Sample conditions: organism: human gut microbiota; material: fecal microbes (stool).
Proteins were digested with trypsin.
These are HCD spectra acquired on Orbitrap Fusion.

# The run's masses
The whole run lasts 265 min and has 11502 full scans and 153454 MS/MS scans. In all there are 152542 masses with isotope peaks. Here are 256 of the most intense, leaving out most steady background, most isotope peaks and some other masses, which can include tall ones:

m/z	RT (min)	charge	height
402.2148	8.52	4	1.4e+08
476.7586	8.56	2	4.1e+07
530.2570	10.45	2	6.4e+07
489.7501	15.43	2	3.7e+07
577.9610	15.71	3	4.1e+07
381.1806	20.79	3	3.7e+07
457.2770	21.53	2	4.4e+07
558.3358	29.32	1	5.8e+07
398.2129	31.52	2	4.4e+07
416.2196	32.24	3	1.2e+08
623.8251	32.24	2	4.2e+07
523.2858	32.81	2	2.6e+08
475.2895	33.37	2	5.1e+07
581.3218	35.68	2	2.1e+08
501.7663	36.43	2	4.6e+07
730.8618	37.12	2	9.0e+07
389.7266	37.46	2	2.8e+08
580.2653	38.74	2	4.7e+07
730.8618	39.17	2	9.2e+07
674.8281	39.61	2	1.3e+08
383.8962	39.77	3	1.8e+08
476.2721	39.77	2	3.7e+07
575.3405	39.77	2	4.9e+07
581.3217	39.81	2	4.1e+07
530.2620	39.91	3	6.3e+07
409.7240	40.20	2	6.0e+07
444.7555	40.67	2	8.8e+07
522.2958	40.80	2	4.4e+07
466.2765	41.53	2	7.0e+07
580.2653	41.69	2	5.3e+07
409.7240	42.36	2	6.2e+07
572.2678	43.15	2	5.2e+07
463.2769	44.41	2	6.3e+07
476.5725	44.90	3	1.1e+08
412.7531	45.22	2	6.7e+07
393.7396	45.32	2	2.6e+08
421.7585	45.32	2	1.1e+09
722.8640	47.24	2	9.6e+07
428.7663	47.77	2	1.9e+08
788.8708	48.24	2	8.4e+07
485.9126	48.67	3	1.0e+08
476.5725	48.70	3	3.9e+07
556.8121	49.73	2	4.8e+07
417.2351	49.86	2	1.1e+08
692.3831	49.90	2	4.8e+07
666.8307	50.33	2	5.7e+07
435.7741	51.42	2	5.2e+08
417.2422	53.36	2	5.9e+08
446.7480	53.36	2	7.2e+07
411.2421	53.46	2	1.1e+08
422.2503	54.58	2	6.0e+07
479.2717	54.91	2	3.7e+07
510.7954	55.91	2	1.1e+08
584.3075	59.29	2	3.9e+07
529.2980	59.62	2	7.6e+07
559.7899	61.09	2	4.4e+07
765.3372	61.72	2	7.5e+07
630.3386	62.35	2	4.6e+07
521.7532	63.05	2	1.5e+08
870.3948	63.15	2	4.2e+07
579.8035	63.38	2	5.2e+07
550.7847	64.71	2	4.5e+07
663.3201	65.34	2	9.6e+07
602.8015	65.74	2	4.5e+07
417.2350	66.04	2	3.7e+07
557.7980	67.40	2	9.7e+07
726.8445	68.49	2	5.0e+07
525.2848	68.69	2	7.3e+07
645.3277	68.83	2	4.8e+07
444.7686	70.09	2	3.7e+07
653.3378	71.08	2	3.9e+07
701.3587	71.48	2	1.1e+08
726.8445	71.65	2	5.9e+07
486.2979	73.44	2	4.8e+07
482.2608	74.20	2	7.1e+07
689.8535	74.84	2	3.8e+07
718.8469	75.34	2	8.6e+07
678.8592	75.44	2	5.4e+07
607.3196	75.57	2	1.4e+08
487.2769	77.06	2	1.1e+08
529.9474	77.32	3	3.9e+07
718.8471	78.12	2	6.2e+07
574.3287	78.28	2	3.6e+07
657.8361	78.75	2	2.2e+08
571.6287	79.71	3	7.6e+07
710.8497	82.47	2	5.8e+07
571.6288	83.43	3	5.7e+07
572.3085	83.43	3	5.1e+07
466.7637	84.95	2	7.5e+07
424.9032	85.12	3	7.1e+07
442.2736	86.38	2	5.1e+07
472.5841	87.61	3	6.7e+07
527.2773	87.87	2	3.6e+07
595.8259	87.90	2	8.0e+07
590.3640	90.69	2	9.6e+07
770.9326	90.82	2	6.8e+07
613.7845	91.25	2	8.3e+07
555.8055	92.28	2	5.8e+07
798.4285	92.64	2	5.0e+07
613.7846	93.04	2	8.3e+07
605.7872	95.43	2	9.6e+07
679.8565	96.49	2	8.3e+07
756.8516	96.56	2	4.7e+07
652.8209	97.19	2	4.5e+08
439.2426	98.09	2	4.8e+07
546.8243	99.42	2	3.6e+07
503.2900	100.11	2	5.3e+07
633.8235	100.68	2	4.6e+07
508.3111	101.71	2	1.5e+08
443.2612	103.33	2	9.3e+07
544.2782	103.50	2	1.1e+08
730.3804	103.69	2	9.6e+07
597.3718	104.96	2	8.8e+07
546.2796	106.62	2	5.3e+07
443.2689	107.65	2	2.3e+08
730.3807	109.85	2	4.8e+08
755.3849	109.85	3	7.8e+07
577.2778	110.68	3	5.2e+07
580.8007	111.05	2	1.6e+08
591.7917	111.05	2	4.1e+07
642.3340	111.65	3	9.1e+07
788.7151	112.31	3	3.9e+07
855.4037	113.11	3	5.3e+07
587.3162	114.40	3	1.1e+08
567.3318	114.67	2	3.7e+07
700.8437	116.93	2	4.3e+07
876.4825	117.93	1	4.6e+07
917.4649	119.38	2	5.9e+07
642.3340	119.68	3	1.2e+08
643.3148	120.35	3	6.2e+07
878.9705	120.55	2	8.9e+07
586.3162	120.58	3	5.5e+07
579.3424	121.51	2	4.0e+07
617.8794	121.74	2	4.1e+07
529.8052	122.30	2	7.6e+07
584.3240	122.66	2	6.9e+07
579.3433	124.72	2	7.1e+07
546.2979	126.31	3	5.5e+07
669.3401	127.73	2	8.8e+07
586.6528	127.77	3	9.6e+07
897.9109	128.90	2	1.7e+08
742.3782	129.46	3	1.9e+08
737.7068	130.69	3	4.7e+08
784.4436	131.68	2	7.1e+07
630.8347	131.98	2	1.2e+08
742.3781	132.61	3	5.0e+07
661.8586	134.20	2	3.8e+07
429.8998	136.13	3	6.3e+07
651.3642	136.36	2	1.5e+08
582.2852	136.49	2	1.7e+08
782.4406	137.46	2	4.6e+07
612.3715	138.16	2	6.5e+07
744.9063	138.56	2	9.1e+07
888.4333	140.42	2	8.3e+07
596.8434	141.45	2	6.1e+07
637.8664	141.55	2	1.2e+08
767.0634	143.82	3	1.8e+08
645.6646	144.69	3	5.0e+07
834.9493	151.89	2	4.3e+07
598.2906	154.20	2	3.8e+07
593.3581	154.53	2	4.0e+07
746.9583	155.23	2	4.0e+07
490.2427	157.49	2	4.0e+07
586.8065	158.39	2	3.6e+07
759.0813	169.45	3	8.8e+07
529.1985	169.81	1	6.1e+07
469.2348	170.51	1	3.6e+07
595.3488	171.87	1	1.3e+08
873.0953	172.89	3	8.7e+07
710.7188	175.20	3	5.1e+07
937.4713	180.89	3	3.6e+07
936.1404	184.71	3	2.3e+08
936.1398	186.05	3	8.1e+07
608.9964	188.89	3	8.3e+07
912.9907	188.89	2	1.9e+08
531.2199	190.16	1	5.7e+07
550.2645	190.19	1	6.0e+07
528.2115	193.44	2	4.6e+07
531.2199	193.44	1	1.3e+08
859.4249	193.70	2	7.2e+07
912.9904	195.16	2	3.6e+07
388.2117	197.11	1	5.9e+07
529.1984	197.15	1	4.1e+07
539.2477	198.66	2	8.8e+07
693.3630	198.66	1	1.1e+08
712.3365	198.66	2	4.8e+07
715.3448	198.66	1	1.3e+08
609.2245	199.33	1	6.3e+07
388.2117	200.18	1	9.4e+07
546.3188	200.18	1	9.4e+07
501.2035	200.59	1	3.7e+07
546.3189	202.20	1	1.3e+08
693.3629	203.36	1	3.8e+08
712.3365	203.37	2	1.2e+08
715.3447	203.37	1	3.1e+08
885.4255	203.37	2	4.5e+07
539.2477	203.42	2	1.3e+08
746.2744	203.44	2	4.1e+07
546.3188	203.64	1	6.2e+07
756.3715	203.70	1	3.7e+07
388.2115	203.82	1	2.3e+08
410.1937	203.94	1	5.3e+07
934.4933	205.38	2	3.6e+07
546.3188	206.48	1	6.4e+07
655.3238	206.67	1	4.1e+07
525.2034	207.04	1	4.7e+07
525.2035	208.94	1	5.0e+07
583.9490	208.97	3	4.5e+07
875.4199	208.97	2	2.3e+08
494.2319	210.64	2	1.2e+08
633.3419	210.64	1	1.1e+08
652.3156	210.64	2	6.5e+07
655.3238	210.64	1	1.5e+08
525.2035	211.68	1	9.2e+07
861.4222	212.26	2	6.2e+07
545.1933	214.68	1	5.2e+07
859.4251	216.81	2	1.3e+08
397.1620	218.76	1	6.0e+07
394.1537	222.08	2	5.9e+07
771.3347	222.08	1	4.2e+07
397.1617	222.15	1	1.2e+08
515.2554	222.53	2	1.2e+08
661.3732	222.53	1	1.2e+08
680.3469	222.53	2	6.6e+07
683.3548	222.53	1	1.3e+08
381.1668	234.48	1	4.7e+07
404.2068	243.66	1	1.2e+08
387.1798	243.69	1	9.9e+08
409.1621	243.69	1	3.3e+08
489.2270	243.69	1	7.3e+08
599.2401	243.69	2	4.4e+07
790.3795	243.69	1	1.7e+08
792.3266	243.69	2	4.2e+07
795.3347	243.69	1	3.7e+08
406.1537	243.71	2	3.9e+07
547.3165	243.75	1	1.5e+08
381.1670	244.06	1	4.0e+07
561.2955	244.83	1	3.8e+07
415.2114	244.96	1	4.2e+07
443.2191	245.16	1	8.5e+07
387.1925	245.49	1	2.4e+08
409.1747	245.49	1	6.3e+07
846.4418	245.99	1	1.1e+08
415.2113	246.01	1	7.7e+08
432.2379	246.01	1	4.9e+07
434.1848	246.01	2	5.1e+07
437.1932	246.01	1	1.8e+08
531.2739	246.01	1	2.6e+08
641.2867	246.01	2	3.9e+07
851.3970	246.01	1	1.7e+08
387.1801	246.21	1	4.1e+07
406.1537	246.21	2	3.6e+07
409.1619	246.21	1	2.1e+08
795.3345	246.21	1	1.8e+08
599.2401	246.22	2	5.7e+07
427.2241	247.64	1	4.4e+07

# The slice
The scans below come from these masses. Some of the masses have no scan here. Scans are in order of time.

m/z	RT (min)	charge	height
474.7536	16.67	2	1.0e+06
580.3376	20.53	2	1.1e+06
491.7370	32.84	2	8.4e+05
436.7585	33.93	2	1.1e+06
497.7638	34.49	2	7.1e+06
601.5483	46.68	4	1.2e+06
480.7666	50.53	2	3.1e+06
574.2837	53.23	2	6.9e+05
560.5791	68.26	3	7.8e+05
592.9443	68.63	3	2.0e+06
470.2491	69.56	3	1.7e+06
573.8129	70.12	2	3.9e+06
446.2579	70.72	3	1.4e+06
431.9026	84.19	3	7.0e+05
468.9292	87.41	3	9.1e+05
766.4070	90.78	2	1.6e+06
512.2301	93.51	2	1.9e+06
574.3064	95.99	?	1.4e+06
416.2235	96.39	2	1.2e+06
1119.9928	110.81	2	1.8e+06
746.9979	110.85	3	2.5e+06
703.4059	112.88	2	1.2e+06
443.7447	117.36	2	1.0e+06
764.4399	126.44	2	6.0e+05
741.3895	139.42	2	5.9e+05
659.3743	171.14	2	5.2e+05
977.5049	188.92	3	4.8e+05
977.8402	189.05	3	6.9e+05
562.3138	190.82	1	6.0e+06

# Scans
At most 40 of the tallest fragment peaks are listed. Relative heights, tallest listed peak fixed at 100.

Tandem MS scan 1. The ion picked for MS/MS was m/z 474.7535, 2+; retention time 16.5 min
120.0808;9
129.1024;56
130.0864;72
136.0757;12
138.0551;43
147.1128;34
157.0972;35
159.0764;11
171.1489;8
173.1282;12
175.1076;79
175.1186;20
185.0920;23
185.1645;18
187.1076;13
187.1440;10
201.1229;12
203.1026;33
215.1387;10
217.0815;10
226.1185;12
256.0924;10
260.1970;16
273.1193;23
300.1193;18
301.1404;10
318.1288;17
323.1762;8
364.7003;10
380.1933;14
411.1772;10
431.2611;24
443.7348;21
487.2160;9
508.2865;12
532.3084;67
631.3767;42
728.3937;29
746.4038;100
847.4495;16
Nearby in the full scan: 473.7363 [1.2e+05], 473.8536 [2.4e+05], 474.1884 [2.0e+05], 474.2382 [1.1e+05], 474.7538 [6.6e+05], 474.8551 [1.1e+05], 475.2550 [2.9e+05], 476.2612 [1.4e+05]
Peak labels:
147.11: y1
260.20: y2
431.26: y4
532.31: y5
631.38: y6
746.40: y7
847.45: y8
203.10: b2
318.13: b3
129.10: y1-H2O
130.09: y1-NH3
728.39: y7-H2O
364.70: y7-H2O++
185.09: b2-H2O
300.12: b3-H2O
175.11: a2
159.08: int(TG)
173.13: int(VT-CO)
201.12: int(VT)
217.08: int(TD)
273.12: int(TGN)
Shortlist:
- TTDVTGNIK 0.99

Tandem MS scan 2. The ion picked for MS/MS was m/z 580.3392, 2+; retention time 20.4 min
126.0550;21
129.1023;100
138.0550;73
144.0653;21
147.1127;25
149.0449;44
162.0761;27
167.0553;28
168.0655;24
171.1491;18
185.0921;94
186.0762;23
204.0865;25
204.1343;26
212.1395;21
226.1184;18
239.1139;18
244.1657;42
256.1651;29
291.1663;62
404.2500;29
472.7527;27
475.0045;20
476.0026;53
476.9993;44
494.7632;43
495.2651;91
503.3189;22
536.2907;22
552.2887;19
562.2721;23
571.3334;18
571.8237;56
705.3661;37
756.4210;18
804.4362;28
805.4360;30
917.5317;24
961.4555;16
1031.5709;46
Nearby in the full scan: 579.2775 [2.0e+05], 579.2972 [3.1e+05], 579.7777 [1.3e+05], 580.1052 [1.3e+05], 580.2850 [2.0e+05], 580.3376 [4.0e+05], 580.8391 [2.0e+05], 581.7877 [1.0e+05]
Peak labels:
147.11: y1
204.13: y2
291.17: y3
404.25: y4
503.32: y5
1031.57: y10
756.42: b7
129.10: y1-H2O
571.33: p-H2O++
571.82: p-NH3++
Shortlist:
- KQDSVVVISGK 0.98

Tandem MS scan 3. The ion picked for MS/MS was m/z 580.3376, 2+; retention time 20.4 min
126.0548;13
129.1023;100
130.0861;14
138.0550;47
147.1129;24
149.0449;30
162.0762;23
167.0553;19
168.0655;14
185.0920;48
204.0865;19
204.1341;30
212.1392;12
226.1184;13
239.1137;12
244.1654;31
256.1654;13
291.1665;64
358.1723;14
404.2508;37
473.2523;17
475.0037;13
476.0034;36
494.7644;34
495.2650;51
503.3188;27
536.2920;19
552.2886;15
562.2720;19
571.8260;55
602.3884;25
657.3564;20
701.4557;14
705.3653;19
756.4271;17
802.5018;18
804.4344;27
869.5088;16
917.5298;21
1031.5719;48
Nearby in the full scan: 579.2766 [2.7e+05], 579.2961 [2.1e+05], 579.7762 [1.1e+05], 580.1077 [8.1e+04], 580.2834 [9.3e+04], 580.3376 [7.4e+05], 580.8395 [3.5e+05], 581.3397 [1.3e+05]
Same precursor as scan 2 and at about the same time. The peaks in common include that scan's b7, y1, y2, y3, y4, y5 and y10.
Peak labels:
147.11: y1
204.13: y2
291.17: y3
404.25: y4
503.32: y5
602.39: y6
701.46: y7
1031.57: y10
657.36: b6
756.43: b7
869.51: b8
129.10: y1-H2O
130.09: y1-NH3
571.83: p-NH3++
Shortlist:
- KQDSVVVISGK 0.98

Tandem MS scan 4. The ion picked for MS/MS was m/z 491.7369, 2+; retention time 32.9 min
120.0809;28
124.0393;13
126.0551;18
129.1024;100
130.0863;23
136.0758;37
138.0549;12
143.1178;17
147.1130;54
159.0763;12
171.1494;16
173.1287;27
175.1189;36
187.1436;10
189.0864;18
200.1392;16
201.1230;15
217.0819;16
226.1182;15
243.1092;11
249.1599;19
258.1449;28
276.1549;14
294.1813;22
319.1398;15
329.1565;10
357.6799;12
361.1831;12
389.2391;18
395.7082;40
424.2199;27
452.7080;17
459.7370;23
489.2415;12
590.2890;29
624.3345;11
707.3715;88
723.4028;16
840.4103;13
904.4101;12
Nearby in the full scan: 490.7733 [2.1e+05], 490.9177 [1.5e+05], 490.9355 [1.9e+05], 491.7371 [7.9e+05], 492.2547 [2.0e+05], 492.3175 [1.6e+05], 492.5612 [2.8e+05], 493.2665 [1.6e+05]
Peak labels:
147.11: y1
276.15: y2
389.24: y3
707.37: y6
129.10: y1-H2O
130.09: y1-NH3
258.14: y2-H2O
459.74: p-CH4SO++
319.14: int(GNF)
120.08: imm(F)
Shortlist:
- AGM[+15.9949]GNFLEK 0.99

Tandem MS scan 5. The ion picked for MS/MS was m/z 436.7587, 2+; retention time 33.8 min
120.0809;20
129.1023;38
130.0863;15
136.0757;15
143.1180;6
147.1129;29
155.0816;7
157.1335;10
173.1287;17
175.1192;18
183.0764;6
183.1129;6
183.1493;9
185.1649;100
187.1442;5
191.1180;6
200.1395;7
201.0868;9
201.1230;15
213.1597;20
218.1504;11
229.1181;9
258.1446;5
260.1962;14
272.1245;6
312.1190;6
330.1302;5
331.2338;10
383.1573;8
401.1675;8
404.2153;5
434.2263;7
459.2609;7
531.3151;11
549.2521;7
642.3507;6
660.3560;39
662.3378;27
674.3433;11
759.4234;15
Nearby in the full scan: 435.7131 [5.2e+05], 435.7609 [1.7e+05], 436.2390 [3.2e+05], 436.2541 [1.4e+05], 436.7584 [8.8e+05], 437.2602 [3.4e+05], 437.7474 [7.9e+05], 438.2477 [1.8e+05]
Peak labels:
147.11: y1
260.20: y2
331.23: y3
531.32: y5
660.36: y6
759.42: y7
213.16: b2
129.10: y1-H2O
130.09: y1-NH3
642.35: y6-H2O
185.16: a2
183.08: int(EA-H2O)
201.09: int(EA)
201.12: int(VE-CO)
229.12: int(VE)
272.12: int(AEA)
312.12: int(EAE-H2O)
330.13: int(EAE)
401.17: int(EAEA)
Shortlist:
- LVEAEALK 0.95

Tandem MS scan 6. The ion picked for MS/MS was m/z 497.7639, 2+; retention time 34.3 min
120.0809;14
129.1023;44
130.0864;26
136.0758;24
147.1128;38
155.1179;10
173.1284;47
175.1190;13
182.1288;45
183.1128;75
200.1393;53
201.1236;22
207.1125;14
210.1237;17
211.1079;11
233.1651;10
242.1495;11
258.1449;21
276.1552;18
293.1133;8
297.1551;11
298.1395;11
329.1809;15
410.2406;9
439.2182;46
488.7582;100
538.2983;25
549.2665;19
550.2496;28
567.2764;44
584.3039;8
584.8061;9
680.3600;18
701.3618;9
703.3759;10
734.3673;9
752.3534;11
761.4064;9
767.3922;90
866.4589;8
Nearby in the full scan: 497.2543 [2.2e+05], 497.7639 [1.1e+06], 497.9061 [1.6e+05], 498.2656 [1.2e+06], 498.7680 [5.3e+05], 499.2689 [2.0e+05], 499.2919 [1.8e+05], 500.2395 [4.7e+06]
Peak labels:
147.11: y1
276.16: y2
439.22: y3
567.28: y4
680.36: y5
767.39: y6
866.46: y7
129.10: y1-H2O
130.09: y1-NH3
258.14: y2-H2O
549.27: y4-H2O
550.25: y4-NH3
210.12: b2-H2O
211.11: b2-NH3
297.16: b3-H2O
298.14: b3-NH3
410.24: b4-H2O
538.30: b5-H2O
701.36: b6-H2O
200.14: a2
488.76: p-H2O++
173.13: int(SL-CO)
183.11: int(SL-H2O)
201.12: int(SL)
242.15: int(LQ)
293.11: int(YE)
329.18: int(SLQ)
136.08: imm(Y)
Shortlist:
- QVSLQYEK 0.99

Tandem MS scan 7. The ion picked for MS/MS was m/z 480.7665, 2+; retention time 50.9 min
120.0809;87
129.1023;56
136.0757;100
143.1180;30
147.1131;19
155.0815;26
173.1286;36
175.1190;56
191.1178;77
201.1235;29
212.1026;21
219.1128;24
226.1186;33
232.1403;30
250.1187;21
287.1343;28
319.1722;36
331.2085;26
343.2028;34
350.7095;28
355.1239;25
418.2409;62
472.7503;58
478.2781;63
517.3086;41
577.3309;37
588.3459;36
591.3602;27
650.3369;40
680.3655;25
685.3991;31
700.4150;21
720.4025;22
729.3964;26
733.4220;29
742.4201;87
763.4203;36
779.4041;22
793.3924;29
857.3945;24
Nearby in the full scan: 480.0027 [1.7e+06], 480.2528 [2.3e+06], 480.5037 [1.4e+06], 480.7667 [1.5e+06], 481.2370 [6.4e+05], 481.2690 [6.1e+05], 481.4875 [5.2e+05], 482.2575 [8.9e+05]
Peak labels:
175.12: y1
319.17: y3
418.24: y4
517.31: y5
588.35: y6
685.40: y7
343.20: y7++
742.42: y8
219.11: b2
191.12: a2
226.12: int(GPA)
120.08: imm(F)
Shortlist:
- AFGPAVVGSR 0.99

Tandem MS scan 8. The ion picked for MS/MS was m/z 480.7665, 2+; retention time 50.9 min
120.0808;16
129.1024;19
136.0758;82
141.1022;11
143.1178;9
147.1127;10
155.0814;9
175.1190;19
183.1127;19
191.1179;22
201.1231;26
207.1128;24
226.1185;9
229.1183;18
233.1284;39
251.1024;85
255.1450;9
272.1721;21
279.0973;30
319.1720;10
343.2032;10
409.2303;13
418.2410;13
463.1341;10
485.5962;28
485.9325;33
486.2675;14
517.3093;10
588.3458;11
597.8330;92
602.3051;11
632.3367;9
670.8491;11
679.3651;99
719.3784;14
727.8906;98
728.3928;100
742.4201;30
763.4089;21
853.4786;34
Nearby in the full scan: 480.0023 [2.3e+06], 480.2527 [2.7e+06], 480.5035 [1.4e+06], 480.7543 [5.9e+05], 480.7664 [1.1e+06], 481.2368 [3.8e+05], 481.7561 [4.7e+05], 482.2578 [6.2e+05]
The same precursor as scan 7 and at about the same time. Shared peaks include scan 7's y1, y3, y4, y5, y6, y7++ and y8.
Peak labels:
175.12: y1
319.17: y3
418.24: y4
517.31: y5
588.35: y6
343.20: y7++
742.42: y8
191.12: a2
120.08: imm(F)
Shortlist:
- AFGPAVVGSR 0.90

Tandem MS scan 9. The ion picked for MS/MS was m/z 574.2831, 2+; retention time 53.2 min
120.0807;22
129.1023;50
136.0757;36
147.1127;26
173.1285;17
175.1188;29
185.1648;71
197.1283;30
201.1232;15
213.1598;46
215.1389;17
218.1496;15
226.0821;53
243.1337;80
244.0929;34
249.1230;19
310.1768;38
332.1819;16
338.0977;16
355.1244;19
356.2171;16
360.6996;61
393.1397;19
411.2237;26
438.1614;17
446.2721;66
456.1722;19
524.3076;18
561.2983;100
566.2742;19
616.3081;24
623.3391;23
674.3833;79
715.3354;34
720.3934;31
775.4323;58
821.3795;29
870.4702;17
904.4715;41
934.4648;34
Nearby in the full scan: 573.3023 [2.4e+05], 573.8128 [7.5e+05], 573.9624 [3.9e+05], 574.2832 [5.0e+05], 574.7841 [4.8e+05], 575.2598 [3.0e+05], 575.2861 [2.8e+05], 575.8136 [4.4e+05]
Peak labels:
175.12: y1
446.27: y4
561.30: y5
674.38: y6
775.43: y7
904.47: y8
244.09: b2
226.08: b2-H2O
355.12: b3-H2O
456.17: b4-H2O
Shortlist:
- ENETLDSALR 0.99

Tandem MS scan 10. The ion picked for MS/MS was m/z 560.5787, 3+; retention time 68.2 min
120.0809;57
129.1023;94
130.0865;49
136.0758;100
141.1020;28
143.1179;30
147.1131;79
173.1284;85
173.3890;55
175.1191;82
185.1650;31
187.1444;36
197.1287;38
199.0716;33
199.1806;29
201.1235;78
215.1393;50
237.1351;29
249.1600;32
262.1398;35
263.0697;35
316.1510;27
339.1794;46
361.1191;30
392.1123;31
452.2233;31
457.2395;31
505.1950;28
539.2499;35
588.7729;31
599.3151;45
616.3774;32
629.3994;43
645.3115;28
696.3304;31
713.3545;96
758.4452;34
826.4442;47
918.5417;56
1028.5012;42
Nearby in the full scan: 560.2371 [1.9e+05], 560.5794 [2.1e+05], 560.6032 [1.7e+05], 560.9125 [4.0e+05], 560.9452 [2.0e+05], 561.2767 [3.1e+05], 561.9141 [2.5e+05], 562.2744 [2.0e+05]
Peak labels:
147.11: y1
262.14: y2
599.32: y5
713.35: y6
826.44: y7
457.24: y8++
1028.50: y9
263.07: b2
392.11: b3
505.20: b4
129.10: y1-H2O
130.09: y1-NH3
696.33: y6-NH3
199.07: b2-CH4SO
539.25: p-CH4SO+++
316.15: int(DSL)
452.22: int(LNSH)
Shortlist:
- M[+15.9949]DELM[+15.9949]DSLNSHLDK 0.99

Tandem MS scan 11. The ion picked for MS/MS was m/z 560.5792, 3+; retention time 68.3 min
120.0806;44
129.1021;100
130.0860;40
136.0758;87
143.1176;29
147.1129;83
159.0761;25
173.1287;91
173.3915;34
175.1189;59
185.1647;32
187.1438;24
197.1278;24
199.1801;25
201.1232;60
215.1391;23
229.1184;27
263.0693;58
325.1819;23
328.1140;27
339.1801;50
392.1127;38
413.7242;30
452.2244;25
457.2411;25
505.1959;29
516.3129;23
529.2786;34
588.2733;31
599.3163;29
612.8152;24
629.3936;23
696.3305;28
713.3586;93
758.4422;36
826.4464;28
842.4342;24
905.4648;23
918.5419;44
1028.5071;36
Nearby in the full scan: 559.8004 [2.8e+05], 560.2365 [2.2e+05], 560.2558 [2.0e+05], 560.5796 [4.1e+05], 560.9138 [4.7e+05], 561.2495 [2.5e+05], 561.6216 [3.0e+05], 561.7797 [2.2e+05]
The same precursor as scan 10 and at about the same time. The peaks in common include scan 10's b3, b4, y1, y5, y6, y7, y8++ and y9.
Peak labels:
147.11: y1
599.32: y5
713.36: y6
826.45: y7
413.72: y7++
457.24: y8++
1028.51: y9
588.27: y10++
263.07: b2
392.11: b3
505.20: b4
129.10: y1-H2O
130.09: y1-NH3
696.33: y6-NH3
328.11: b3-CH4SO
452.22: int(LNSH)
Shortlist:
- M[+15.9949]DELM[+15.9949]DSLNSHLDK 0.99

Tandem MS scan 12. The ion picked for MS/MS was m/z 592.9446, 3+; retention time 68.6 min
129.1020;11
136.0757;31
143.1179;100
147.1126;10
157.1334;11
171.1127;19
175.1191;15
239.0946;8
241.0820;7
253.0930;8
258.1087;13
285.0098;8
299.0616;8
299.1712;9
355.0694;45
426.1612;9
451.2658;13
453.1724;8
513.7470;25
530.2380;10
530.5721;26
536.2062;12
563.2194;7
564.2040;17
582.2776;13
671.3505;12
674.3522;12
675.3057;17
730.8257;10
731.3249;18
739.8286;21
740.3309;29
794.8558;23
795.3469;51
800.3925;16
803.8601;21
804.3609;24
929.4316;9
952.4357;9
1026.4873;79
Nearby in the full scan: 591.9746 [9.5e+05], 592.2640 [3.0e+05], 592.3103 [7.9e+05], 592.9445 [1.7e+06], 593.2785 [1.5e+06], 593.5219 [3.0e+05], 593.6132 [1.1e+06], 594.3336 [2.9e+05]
Peak labels:
175.12: y1
451.27: y3
671.35: y5
800.39: y6
929.43: y7
1026.49: y8
513.75: y8++
582.28: y9++
675.31: y11++
739.83: y12++
803.86: y13++
171.11: b2
299.17: b3
730.83: y12-H2O++
794.86: y13-H2O++
795.35: y13-NH3++
143.12: a2
253.09: int(DH)
258.11: int(QE)
453.17: int(EADH)
136.08: imm(Y)
740.33: y12++ iso1
804.36: y13++ iso1
Shortlist:
- GIQEADHPEEGYYIR 0.99

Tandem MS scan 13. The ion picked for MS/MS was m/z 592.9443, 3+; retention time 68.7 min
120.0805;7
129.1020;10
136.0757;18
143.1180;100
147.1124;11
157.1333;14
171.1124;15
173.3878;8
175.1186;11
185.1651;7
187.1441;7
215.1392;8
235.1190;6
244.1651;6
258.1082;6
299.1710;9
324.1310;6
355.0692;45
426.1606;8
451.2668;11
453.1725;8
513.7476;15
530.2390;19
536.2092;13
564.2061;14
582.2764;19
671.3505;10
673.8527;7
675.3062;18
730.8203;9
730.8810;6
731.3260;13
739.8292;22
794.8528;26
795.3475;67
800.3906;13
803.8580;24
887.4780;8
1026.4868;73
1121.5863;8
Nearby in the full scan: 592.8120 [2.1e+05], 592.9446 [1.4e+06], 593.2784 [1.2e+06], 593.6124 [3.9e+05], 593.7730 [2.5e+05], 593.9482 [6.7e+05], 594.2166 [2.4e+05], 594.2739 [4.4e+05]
The same precursor as scan 12 and at about the same time. Shared peaks include that scan's y5, y6, y8, y8++, y9++, y11++, y12++ and y13++.
Peak labels:
175.12: y1
451.27: y3
671.35: y5
800.39: y6
1026.49: y8
513.75: y8++
582.28: y9++
675.31: y11++
739.83: y12++
803.86: y13++
171.11: b2
299.17: b3
730.82: y12-H2O++
794.85: y13-H2O++
795.35: y13-NH3++
143.12: a2
235.12: int(HP)
258.11: int(QE)
324.13: int(ADH)
453.17: int(EADH)
136.08: imm(Y)
731.33: y12-H2O++ iso1
Shortlist:
- GIQEADHPEEGYYIR 0.99

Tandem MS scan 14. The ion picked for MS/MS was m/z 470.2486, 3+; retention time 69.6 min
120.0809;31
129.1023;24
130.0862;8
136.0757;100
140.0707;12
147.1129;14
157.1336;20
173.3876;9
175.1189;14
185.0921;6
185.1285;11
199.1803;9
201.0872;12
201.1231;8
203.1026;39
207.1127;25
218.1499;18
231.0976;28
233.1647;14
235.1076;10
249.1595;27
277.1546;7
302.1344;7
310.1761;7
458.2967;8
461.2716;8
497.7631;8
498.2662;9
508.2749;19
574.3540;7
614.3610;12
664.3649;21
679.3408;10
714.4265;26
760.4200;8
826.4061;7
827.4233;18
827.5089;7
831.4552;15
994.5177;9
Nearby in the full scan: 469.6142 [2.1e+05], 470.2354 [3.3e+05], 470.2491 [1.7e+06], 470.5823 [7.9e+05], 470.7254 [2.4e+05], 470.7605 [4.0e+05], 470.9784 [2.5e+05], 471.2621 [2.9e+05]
Peak labels:
147.11: y1
218.15: y2
461.27: y4
574.35: y5
760.42: y7
831.46: y8
994.52: y9
497.76: y9++
231.10: b2
302.13: b3
129.10: y1-H2O
130.09: y1-NH3
201.12: y2-NH3
203.10: a2
157.13: int(AL-CO)
185.13: int(AL)
201.09: int(EA)
207.11: int(YA-CO)
235.11: int(YA)
249.16: int(LY-CO)
277.15: int(LY)
136.08: imm(Y)
498.27: y9++ iso1
Shortlist:
- TEALYADAIKDAK 0.99

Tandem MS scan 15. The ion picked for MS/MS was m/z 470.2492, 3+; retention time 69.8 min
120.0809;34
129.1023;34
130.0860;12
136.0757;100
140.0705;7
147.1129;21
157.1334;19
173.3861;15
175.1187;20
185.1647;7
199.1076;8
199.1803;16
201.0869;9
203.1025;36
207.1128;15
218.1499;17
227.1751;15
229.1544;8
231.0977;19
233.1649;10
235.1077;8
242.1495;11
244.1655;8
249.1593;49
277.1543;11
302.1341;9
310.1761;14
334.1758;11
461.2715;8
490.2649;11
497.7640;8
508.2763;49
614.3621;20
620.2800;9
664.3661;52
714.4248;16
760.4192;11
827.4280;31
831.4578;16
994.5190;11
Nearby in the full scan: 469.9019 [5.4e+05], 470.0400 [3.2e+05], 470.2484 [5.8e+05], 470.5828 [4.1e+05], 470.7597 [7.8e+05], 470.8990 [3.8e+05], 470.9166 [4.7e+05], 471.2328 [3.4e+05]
Same precursor as scan 14 and at about the same time. Shared peaks include scan 14's b3, y1, y2, y4, y7, y8, y9 and y9++.
Peak labels:
147.11: y1
218.15: y2
461.27: y4
760.42: y7
831.46: y8
994.52: y9
497.76: y9++
231.10: b2
302.13: b3
129.10: y1-H2O
130.09: y1-NH3
203.10: a2
136.08: imm(Y)
Shortlist:
- TEALYADAIKDAK 0.99

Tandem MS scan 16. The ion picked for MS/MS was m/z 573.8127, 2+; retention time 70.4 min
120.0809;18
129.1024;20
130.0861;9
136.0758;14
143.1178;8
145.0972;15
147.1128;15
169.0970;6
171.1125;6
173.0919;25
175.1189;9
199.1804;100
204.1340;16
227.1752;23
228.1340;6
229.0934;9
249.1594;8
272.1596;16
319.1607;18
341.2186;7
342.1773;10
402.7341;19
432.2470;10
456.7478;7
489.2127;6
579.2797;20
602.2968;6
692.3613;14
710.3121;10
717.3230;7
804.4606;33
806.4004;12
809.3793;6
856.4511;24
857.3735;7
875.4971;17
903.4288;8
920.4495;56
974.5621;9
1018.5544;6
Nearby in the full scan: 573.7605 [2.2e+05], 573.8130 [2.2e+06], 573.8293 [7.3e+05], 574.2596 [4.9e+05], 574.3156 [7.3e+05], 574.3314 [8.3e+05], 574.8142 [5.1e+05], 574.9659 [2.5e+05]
Peak labels:
147.11: y1
204.13: y2
319.16: y3
432.25: y4
579.28: y5
692.36: y6
806.40: y7
920.45: y8
227.18: b2
341.22: b3
129.10: y1-H2O
130.09: y1-NH3
856.45: y8-CH4SO
903.43: y8-NH3
199.18: a2
228.13: int(IN)
229.09: int(NN)
342.18: int(INN)
489.21: int(NNIM[+15.9949])
Shortlist:
- LINNIM[+15.9949]LDGK 0.99

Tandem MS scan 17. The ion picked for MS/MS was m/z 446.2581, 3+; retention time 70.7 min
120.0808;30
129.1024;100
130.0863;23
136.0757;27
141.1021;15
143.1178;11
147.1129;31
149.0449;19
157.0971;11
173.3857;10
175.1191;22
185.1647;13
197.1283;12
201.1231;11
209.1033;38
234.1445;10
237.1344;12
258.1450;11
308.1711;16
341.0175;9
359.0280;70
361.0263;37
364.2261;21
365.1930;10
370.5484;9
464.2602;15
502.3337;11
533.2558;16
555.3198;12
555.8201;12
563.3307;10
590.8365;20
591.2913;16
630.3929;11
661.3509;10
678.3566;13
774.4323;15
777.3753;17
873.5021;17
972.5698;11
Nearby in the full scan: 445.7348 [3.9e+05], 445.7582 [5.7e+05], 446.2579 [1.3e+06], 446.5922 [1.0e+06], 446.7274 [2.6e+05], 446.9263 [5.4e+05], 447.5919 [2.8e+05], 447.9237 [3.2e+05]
Peak labels:
147.11: y1
533.26: y4
661.35: y5
774.43: y6
873.50: y7
972.57: y8
555.32: y9++
370.55: y9+++
590.84: y10++
157.10: b1
365.19: b3
464.26: b4
563.33: b5
130.09: y1-NH3
258.15: y2-NH3
129.10: a1
308.17: int(AHV)
555.82: y9++ iso1
Shortlist:
- [+43.0058]-IAHVVLKEEQK 0.85
- something unlisted 0.15

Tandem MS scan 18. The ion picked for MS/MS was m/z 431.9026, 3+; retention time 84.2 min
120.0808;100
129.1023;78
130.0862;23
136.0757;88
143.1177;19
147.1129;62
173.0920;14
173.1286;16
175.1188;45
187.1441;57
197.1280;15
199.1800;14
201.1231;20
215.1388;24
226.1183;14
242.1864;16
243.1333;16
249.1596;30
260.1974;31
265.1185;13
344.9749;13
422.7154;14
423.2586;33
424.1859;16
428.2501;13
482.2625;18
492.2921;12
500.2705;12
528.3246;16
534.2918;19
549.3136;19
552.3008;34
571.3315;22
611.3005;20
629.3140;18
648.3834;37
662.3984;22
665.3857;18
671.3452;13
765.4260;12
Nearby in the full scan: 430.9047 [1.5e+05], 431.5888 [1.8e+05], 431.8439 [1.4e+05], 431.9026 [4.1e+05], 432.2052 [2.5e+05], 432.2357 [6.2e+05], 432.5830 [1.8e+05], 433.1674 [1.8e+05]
Peak labels:
147.11: y1
260.20: y2
423.26: y3
552.30: y4
665.39: y5
242.19: b2
500.27: b4
629.31: b5
129.10: y1-H2O
130.09: y1-NH3
534.29: y4-H2O
482.26: b4-H2O
611.30: b5-H2O
136.08: imm(Y)
Shortlist:
- KLEEELEYLK 0.99

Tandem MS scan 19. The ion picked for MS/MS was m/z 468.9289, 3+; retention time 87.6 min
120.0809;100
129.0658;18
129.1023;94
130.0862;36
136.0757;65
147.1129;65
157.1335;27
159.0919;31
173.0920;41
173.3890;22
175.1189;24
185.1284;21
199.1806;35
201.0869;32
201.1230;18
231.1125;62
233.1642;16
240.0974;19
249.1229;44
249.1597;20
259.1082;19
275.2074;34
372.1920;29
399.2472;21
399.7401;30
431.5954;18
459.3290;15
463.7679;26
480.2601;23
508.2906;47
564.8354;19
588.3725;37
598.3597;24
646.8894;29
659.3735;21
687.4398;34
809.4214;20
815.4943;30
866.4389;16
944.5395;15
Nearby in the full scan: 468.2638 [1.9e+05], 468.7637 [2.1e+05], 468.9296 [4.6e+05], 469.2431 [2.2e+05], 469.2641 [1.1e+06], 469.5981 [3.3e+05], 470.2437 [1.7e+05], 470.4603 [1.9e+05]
Peak labels:
147.11: y1
275.21: y2
459.33: y4
588.37: y5
687.44: y6
815.49: y7
944.54: y8
508.29: y9++
564.84: y10++
129.10: y1-H2O
130.09: y1-NH3
399.25: y7-H2O++
399.74: y7-NH3++
463.77: y8-H2O++
259.11: b2-H2O
372.19: b3-H2O
249.12: a2
157.13: int(LA-CO)
173.09: int(AE-CO)
185.13: int(LA)
201.09: int(AE)
120.08: imm(F)
Shortlist:
- EFLAEQVEAIKK 0.99

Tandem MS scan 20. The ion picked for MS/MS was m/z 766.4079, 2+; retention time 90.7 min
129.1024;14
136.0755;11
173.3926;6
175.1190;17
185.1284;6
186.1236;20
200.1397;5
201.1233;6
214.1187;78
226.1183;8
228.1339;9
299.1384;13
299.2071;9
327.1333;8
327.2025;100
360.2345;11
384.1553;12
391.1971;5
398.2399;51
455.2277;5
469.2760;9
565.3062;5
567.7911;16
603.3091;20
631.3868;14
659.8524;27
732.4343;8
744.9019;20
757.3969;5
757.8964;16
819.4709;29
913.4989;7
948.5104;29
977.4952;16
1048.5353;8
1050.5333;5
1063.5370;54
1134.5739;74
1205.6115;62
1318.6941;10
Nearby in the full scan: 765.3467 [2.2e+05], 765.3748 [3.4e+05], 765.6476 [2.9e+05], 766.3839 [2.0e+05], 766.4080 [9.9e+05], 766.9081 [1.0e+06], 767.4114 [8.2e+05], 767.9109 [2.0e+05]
Peak labels:
175.12: y1
360.23: y3
631.39: y6
732.43: y7
819.47: y8
948.51: y9
1063.54: y10
1134.57: y11
567.79: y11++
1205.61: y12
603.31: y12++
1318.69: y13
659.85: y13++
214.12: b2
327.20: b3
398.24: b4
469.28: b5
186.12: a2
299.21: a3
757.40: p-H2O++
757.90: p-NH3++
185.13: int(LA)
Shortlist:
- [+43.0058]-GILAADESTGTIGKR 0.90

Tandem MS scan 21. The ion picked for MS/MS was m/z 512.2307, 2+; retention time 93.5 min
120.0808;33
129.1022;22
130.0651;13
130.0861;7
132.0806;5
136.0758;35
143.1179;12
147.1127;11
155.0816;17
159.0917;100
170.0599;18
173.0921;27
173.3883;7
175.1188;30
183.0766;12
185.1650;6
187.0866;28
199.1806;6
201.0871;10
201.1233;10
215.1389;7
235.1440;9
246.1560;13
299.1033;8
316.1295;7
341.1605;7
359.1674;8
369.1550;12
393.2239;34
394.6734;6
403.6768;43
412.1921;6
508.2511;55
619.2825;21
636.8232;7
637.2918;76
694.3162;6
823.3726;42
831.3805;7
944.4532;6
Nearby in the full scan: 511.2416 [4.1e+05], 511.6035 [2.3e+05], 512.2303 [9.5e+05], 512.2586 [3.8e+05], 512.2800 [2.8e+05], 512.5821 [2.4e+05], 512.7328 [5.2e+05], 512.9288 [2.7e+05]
Peak labels:
175.12: y1
246.16: y2
393.22: y3
508.25: y4
637.29: y5
823.37: y6
412.19: y6++
201.09: b2
619.28: y5-H2O
403.68: y6-NH3++
183.08: b2-H2O
369.16: b3-H2O
173.09: a2
359.17: a3
316.13: int(WE)
120.08: imm(F)
159.09: imm(W)
Shortlist:
- EAWEDFAR 0.99

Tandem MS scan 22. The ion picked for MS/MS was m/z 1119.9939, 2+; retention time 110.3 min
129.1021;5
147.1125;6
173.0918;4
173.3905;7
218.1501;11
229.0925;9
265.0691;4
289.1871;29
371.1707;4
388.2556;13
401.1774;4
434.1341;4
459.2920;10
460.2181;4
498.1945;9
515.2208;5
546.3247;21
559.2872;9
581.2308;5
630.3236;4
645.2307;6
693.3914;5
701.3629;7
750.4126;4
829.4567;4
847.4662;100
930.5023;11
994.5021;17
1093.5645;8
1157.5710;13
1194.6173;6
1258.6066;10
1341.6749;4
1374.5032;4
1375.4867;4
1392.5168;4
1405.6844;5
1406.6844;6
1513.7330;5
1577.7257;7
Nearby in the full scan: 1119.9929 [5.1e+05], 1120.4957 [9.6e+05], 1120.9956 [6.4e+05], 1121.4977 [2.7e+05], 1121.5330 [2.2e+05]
Peak labels:
147.11: y1
218.15: y2
289.19: y3
388.26: y4
459.29: y5
546.32: y6
693.39: y7
750.41: y8
847.47: y9
994.50: y10
1157.57: y11
1258.61: y12
1405.68: y13
1577.73: y15
173.09: b2
401.18: b4
515.22: b5
1392.52: b12
129.10: y1-H2O
829.46: y9-H2O
930.50: y10-CH4SO
1093.56: y11-CH4SO
1194.62: y12-CH4SO
1341.67: y13-CH4SO
1513.73: y15-CH4SO
498.19: b5-NH3
645.23: b6-NH3
1374.50: b12-H2O
1375.49: b12-NH3
229.09: int(NN)
434.13: int(NM[+15.9949]GD)
460.22: int(PGFSA)
559.29: int(PGFSAV)
1406.68: y13 iso1
Shortlist:
- TANNNM[+15.9949]GDFTYM[+15.9949]PGFSAVAAK 0.99

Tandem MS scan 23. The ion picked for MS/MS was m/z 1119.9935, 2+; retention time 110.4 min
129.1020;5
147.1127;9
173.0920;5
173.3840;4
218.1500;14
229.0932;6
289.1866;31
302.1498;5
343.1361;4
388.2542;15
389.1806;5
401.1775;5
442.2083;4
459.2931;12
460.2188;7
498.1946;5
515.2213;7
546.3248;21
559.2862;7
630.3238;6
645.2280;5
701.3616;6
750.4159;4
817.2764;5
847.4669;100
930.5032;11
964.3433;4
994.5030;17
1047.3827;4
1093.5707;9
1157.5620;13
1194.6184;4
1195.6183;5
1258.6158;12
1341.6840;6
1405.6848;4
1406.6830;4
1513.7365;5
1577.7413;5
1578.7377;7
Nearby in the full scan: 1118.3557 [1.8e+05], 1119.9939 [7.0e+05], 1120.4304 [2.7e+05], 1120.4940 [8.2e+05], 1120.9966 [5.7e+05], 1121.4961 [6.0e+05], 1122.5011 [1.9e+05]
Same precursor as scan 22 and at about the same time. Recurring here: that scan's y6, y8, y9, y10, y11, y12, y13 and y15.
Peak labels:
147.11: y1
218.15: y2
289.19: y3
388.25: y4
459.29: y5
546.32: y6
750.42: y8
847.47: y9
994.50: y10
1157.56: y11
1258.62: y12
1405.68: y13
1577.74: y15
173.09: b2
401.18: b4
515.22: b5
129.10: y1-H2O
930.50: y10-CH4SO
1093.57: y11-CH4SO
1194.62: y12-CH4SO
1341.68: y13-CH4SO
1513.74: y15-CH4SO
498.19: b5-NH3
645.23: b6-NH3
817.28: b8-NH3
964.34: b9-NH3
229.09: int(NN)
302.15: int(PGF)
343.14: int(NNN)
389.18: int(PGFS)
460.22: int(PGFSA)
559.29: int(PGFSAV)
1195.62: y12-CH4SO iso1
1406.68: y13 iso1
1578.74: y15 iso1
Shortlist:
- TANNNM[+15.9949]GDFTYM[+15.9949]PGFSAVAAK 0.99

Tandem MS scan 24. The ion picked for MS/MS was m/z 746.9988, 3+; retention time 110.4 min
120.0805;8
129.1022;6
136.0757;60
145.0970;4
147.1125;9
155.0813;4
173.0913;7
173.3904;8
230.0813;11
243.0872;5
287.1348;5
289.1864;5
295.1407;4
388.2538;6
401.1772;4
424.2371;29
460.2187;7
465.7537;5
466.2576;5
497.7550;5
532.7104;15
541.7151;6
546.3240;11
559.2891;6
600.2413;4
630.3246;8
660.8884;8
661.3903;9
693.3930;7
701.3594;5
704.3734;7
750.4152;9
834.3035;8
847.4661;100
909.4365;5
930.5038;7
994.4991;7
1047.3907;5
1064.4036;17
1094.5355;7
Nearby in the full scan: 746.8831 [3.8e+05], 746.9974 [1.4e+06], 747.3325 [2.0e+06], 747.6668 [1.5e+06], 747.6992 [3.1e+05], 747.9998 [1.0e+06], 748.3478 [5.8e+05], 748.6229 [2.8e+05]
The same neutral mass as scan 22, in a different charge state and at about the same time. Shared peaks include scan 22's y1, y3, y4, y6, y7, y8, y9 and y10.
Peak labels:
147.11: y1
289.19: y3
145.10: y3++
388.25: y4
546.32: y6
693.39: y7
750.42: y8
847.47: y9
424.24: y9++
994.50: y10
497.76: y10++
173.09: b2
287.13: b3
401.18: b4
834.30: b8
129.10: y1-H2O
930.50: y10-CH4SO
465.75: y10-CH4SO++
155.08: b2-H2O
1064.40: b10-H2O
460.22: int(PGFSA)
559.29: int(PGFSAV)
120.08: imm(F)
136.08: imm(Y)
466.26: y10-CH4SO++ iso1
Shortlist:
- TANNNM[+15.9949]GDFTYM[+15.9949]PGFSAVAAK 0.99

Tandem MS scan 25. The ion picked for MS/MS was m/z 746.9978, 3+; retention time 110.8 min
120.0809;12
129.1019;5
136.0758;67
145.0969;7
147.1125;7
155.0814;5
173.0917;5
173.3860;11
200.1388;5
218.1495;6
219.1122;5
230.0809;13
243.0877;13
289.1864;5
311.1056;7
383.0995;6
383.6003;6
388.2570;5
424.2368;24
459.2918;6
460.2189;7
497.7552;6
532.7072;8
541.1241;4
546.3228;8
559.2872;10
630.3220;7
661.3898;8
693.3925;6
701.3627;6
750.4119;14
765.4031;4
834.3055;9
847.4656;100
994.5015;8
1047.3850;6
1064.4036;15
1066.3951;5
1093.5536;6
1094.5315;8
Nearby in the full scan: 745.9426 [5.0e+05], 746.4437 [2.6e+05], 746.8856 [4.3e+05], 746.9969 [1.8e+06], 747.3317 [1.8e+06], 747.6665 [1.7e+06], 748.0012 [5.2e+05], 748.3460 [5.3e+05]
The same neutral mass as scan 23, in a different charge state and at about the same time. Recurring here: that scan's y2, y3, y4, y5, y6, y8, y9 and y10.
Peak labels:
147.11: y1
218.15: y2
289.19: y3
145.10: y3++
388.26: y4
459.29: y5
546.32: y6
693.39: y7
750.41: y8
847.47: y9
424.24: y9++
994.50: y10
497.76: y10++
173.09: b2
834.31: b8
129.10: y1-H2O
200.14: y2-H2O
155.08: b2-H2O
1064.40: b10-H2O
311.11: int(YM[+15.9949])
460.22: int(PGFSA)
559.29: int(PGFSAV)
120.08: imm(F)
136.08: imm(Y)
Shortlist:
- TANNNM[+15.9949]GDFTYM[+15.9949]PGFSAVAAK 0.99

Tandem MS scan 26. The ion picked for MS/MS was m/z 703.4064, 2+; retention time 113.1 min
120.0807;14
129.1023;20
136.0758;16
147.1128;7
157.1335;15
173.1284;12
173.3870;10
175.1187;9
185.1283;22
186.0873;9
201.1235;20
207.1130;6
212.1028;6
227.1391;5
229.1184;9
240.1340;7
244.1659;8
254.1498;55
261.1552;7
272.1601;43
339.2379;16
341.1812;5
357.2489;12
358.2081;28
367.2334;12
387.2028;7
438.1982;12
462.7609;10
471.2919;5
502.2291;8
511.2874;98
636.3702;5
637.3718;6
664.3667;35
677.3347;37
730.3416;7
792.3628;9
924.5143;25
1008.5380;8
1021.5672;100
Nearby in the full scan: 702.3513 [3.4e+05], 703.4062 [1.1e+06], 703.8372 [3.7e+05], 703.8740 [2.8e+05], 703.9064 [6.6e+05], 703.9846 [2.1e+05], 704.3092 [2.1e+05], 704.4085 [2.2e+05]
Peak labels:
147.11: y1
261.16: y2
358.21: y3
471.29: y4
924.51: y9
462.76: y9++
1021.57: y10
511.29: y10++
185.13: b2
272.16: b3
129.10: y1-H2O
341.18: y3-NH3
254.15: b3-H2O
367.23: b4-H2O
157.13: a2
244.17: a3
173.13: int(SL-CO)
201.12: int(SL)
212.10: int(PN)
229.12: int(DI)
438.20: int(PPAGD)
Shortlist:
- LASLPPAGDILPNK 0.99

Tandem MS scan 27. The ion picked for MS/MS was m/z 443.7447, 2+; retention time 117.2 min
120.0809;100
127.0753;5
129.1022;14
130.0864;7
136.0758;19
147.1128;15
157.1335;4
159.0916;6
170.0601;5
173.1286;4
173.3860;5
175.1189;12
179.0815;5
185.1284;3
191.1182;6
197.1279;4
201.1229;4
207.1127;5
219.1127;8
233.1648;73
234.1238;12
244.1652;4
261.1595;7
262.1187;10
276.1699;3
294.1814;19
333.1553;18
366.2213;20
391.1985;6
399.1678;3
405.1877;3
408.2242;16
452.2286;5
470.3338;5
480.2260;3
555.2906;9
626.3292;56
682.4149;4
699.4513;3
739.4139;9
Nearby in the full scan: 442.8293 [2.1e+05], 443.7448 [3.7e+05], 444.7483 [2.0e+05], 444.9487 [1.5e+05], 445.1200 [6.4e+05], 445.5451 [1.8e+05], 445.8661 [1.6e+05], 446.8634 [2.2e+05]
Peak labels:
147.11: y1
294.18: y2
408.22: y3
555.29: y4
626.33: y5
739.41: y6
261.16: b2
129.10: y1-H2O
130.09: y1-NH3
276.17: y2-H2O
391.20: y3-NH3
233.16: a2
157.13: int(IA-CO)
185.13: int(IA)
191.12: int(AF-CO)
219.11: int(AF)
234.12: int(FN-CO)
262.12: int(FN)
333.16: int(AFN)
480.23: int(AFNF)
120.08: imm(F)
Shortlist:
- FIAFNFK 0.99

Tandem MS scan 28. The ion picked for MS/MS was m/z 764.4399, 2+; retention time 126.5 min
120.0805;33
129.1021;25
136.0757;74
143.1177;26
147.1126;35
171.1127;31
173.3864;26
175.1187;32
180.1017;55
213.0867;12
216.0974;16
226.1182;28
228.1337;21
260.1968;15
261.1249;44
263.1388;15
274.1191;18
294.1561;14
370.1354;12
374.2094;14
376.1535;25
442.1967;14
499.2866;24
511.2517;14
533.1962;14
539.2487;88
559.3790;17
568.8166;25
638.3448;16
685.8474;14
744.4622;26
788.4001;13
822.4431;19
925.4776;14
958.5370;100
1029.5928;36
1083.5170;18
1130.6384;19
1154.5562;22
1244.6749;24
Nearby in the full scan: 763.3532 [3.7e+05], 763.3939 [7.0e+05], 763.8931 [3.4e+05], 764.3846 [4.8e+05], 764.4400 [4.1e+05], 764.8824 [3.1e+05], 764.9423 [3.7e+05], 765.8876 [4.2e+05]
Peak labels:
147.11: y1
260.20: y2
559.38: y5
744.46: y7
1029.59: y10
1130.64: y11
1244.67: y12
171.11: b2
499.29: b5
129.10: y1-H2O
143.12: a2
228.13: int(GLG)
Shortlist:
- VALNTDGLGQSVLLK 0.98

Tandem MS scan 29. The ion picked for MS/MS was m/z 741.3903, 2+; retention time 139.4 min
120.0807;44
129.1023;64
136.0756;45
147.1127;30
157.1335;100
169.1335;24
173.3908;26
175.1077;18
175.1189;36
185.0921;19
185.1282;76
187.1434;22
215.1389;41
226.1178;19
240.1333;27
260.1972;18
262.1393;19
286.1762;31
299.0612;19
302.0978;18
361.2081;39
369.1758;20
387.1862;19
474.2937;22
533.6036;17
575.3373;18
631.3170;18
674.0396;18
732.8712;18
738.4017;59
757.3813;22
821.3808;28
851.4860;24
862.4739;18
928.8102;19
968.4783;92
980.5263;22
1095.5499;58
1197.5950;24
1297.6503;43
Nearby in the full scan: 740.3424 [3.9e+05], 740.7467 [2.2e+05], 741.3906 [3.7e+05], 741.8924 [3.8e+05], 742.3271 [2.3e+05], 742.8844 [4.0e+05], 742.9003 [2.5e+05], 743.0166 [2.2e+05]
Peak labels:
147.11: y1
262.14: y2
361.21: y3
474.29: y4
575.34: y5
738.40: y6
851.49: y7
980.53: y8
1095.55: y9
1297.65: y11
185.13: b2
286.18: b3
129.10: y1-H2O
157.13: a2
732.87: p-NH3++
187.14: int(LT-CO)
215.14: int(LT)
136.08: imm(Y)
Shortlist:
- ALTTDEIYTIVDK 0.99

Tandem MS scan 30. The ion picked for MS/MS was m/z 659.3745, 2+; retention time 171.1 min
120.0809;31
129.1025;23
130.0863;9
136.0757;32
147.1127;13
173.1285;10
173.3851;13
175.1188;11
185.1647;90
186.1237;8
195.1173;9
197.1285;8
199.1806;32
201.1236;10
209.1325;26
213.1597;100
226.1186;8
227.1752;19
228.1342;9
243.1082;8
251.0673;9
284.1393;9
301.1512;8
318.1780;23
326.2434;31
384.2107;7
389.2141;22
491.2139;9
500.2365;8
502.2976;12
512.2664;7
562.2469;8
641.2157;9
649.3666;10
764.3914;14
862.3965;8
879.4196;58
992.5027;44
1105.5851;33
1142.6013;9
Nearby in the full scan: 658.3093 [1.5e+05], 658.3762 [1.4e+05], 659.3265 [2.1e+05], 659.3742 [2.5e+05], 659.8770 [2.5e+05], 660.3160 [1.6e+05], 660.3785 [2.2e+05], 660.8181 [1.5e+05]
Peak labels:
147.11: y1
318.18: y3
389.21: y4
502.30: y5
649.37: y6
764.39: y7
879.42: y8
992.50: y9
1105.59: y10
213.16: b2
326.24: b3
129.10: y1-H2O
130.09: y1-NH3
186.12: y2-H2O
301.15: y3-NH3
862.40: y8-NH3
185.16: a2
199.18: int(LL-CO)
227.18: int(LL)
243.11: int(ANG)
491.21: int(IDDF)
120.08: imm(F)
Shortlist:
- VLLIDDFLANGK 0.99

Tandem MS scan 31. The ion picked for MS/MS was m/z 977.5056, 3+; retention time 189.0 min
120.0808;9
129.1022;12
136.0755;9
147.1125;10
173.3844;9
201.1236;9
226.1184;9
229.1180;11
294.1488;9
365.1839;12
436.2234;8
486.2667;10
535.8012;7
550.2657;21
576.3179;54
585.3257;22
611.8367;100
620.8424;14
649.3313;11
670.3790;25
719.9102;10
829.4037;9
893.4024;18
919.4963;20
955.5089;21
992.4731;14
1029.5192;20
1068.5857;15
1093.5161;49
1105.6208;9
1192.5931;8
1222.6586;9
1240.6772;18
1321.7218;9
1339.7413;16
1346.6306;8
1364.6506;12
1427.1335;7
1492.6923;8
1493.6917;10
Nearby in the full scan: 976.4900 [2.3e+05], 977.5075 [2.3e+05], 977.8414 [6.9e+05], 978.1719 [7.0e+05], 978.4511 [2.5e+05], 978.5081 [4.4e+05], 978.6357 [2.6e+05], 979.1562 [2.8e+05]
Peak labels:
147.11: y1
294.15: y2
365.18: y3
436.22: y4
550.27: y5
649.33: y6
893.40: y8
992.47: y9
1093.52: y10
1192.59: y11
1492.69: y14
955.51: b10
1068.59: b11
1240.68: b13
1339.74: b14
129.10: y1-H2O
486.27: y5-CH4SO
829.40: y8-CH4SO
1029.52: y10-CH4SO
1346.63: y13-NH3
1222.66: b13-H2O
1321.72: b14-H2O
1493.69: y14 iso1
Shortlist:
- VPTPTGSTTILTAVVEGNVTVDEVNAAM[+15.9949]K 0.98

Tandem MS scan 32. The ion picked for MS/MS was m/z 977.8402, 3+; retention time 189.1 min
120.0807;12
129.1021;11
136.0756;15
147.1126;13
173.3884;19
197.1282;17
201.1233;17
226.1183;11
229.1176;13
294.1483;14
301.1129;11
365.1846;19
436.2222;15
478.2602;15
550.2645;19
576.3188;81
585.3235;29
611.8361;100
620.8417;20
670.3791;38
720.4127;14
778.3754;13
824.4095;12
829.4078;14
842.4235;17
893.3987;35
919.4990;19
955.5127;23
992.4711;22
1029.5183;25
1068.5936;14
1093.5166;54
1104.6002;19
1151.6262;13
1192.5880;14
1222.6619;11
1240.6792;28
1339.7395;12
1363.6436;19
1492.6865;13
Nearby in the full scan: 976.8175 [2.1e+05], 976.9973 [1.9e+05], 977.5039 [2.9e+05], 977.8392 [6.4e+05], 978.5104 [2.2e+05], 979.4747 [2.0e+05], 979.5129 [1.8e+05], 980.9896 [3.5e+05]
Peak labels:
147.11: y1
294.15: y2
365.18: y3
436.22: y4
550.26: y5
778.38: y7
893.40: y8
992.47: y9
1093.52: y10
1192.59: y11
1363.64: y13
1492.69: y14
197.13: b2
842.42: b9
955.51: b10
1068.59: b11
1240.68: b13
1339.74: b14
129.10: y1-H2O
829.41: y8-CH4SO
1029.52: y10-CH4SO
478.26: b5-H2O
824.41: b9-H2O
1151.63: b12-H2O
1222.66: b13-H2O
201.12: int(VT)
229.12: int(VE)
301.11: int(EGN)
Shortlist:
- VPTPTGSTTILTAVVEGNVTVDEVNAAM[+15.9949]K selected as M+1 0.95

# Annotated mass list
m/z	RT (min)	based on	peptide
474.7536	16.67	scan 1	TTDVTGNIK
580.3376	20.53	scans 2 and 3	KQDSVVVISGK
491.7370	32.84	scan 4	AGM[+15.9949]GNFLEK
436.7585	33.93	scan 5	LVEAEALK
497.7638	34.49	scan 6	QVSLQYEK
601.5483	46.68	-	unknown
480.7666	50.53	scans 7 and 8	AFGPAVVGSR
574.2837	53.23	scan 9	ENETLDSALR
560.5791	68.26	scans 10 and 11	M[+15.9949]DELM[+15.9949]DSLNSHLDK
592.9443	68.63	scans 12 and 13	GIQEADHPEEGYYIR
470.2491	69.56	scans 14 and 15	TEALYADAIKDAK
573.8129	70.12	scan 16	LINNIM[+15.9949]LDGK
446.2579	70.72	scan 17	[+43.0058]-IAHVVLKEEQK
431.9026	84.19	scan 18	KLEEELEYLK
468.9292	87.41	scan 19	EFLAEQVEAIKK
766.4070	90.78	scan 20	[+43.0058]-GILAADESTGTIGKR
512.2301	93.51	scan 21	EAWEDFAR
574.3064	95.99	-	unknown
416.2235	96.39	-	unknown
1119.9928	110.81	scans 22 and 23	TANNNM[+15.9949]GDFTYM[+15.9949]PGFSAVAAK
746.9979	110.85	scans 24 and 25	TANNNM[+15.9949]GDFTYM[+15.9949]PGFSAVAAK
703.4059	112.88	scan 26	LASLPPAGDILPNK
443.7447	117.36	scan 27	FIAFNFK
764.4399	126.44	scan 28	VALNTDGLGQSVLLK
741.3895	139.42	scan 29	ALTTDEIYTIVDK
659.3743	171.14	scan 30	VLLIDDFLANGK
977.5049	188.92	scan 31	VPTPTGSTTILTAVVEGNVTVDEVNAAM[+15.9949]K
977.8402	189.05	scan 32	VPTPTGSTTILTAVVEGNVTVDEVNAAM[+15.9949]K selected as M+1
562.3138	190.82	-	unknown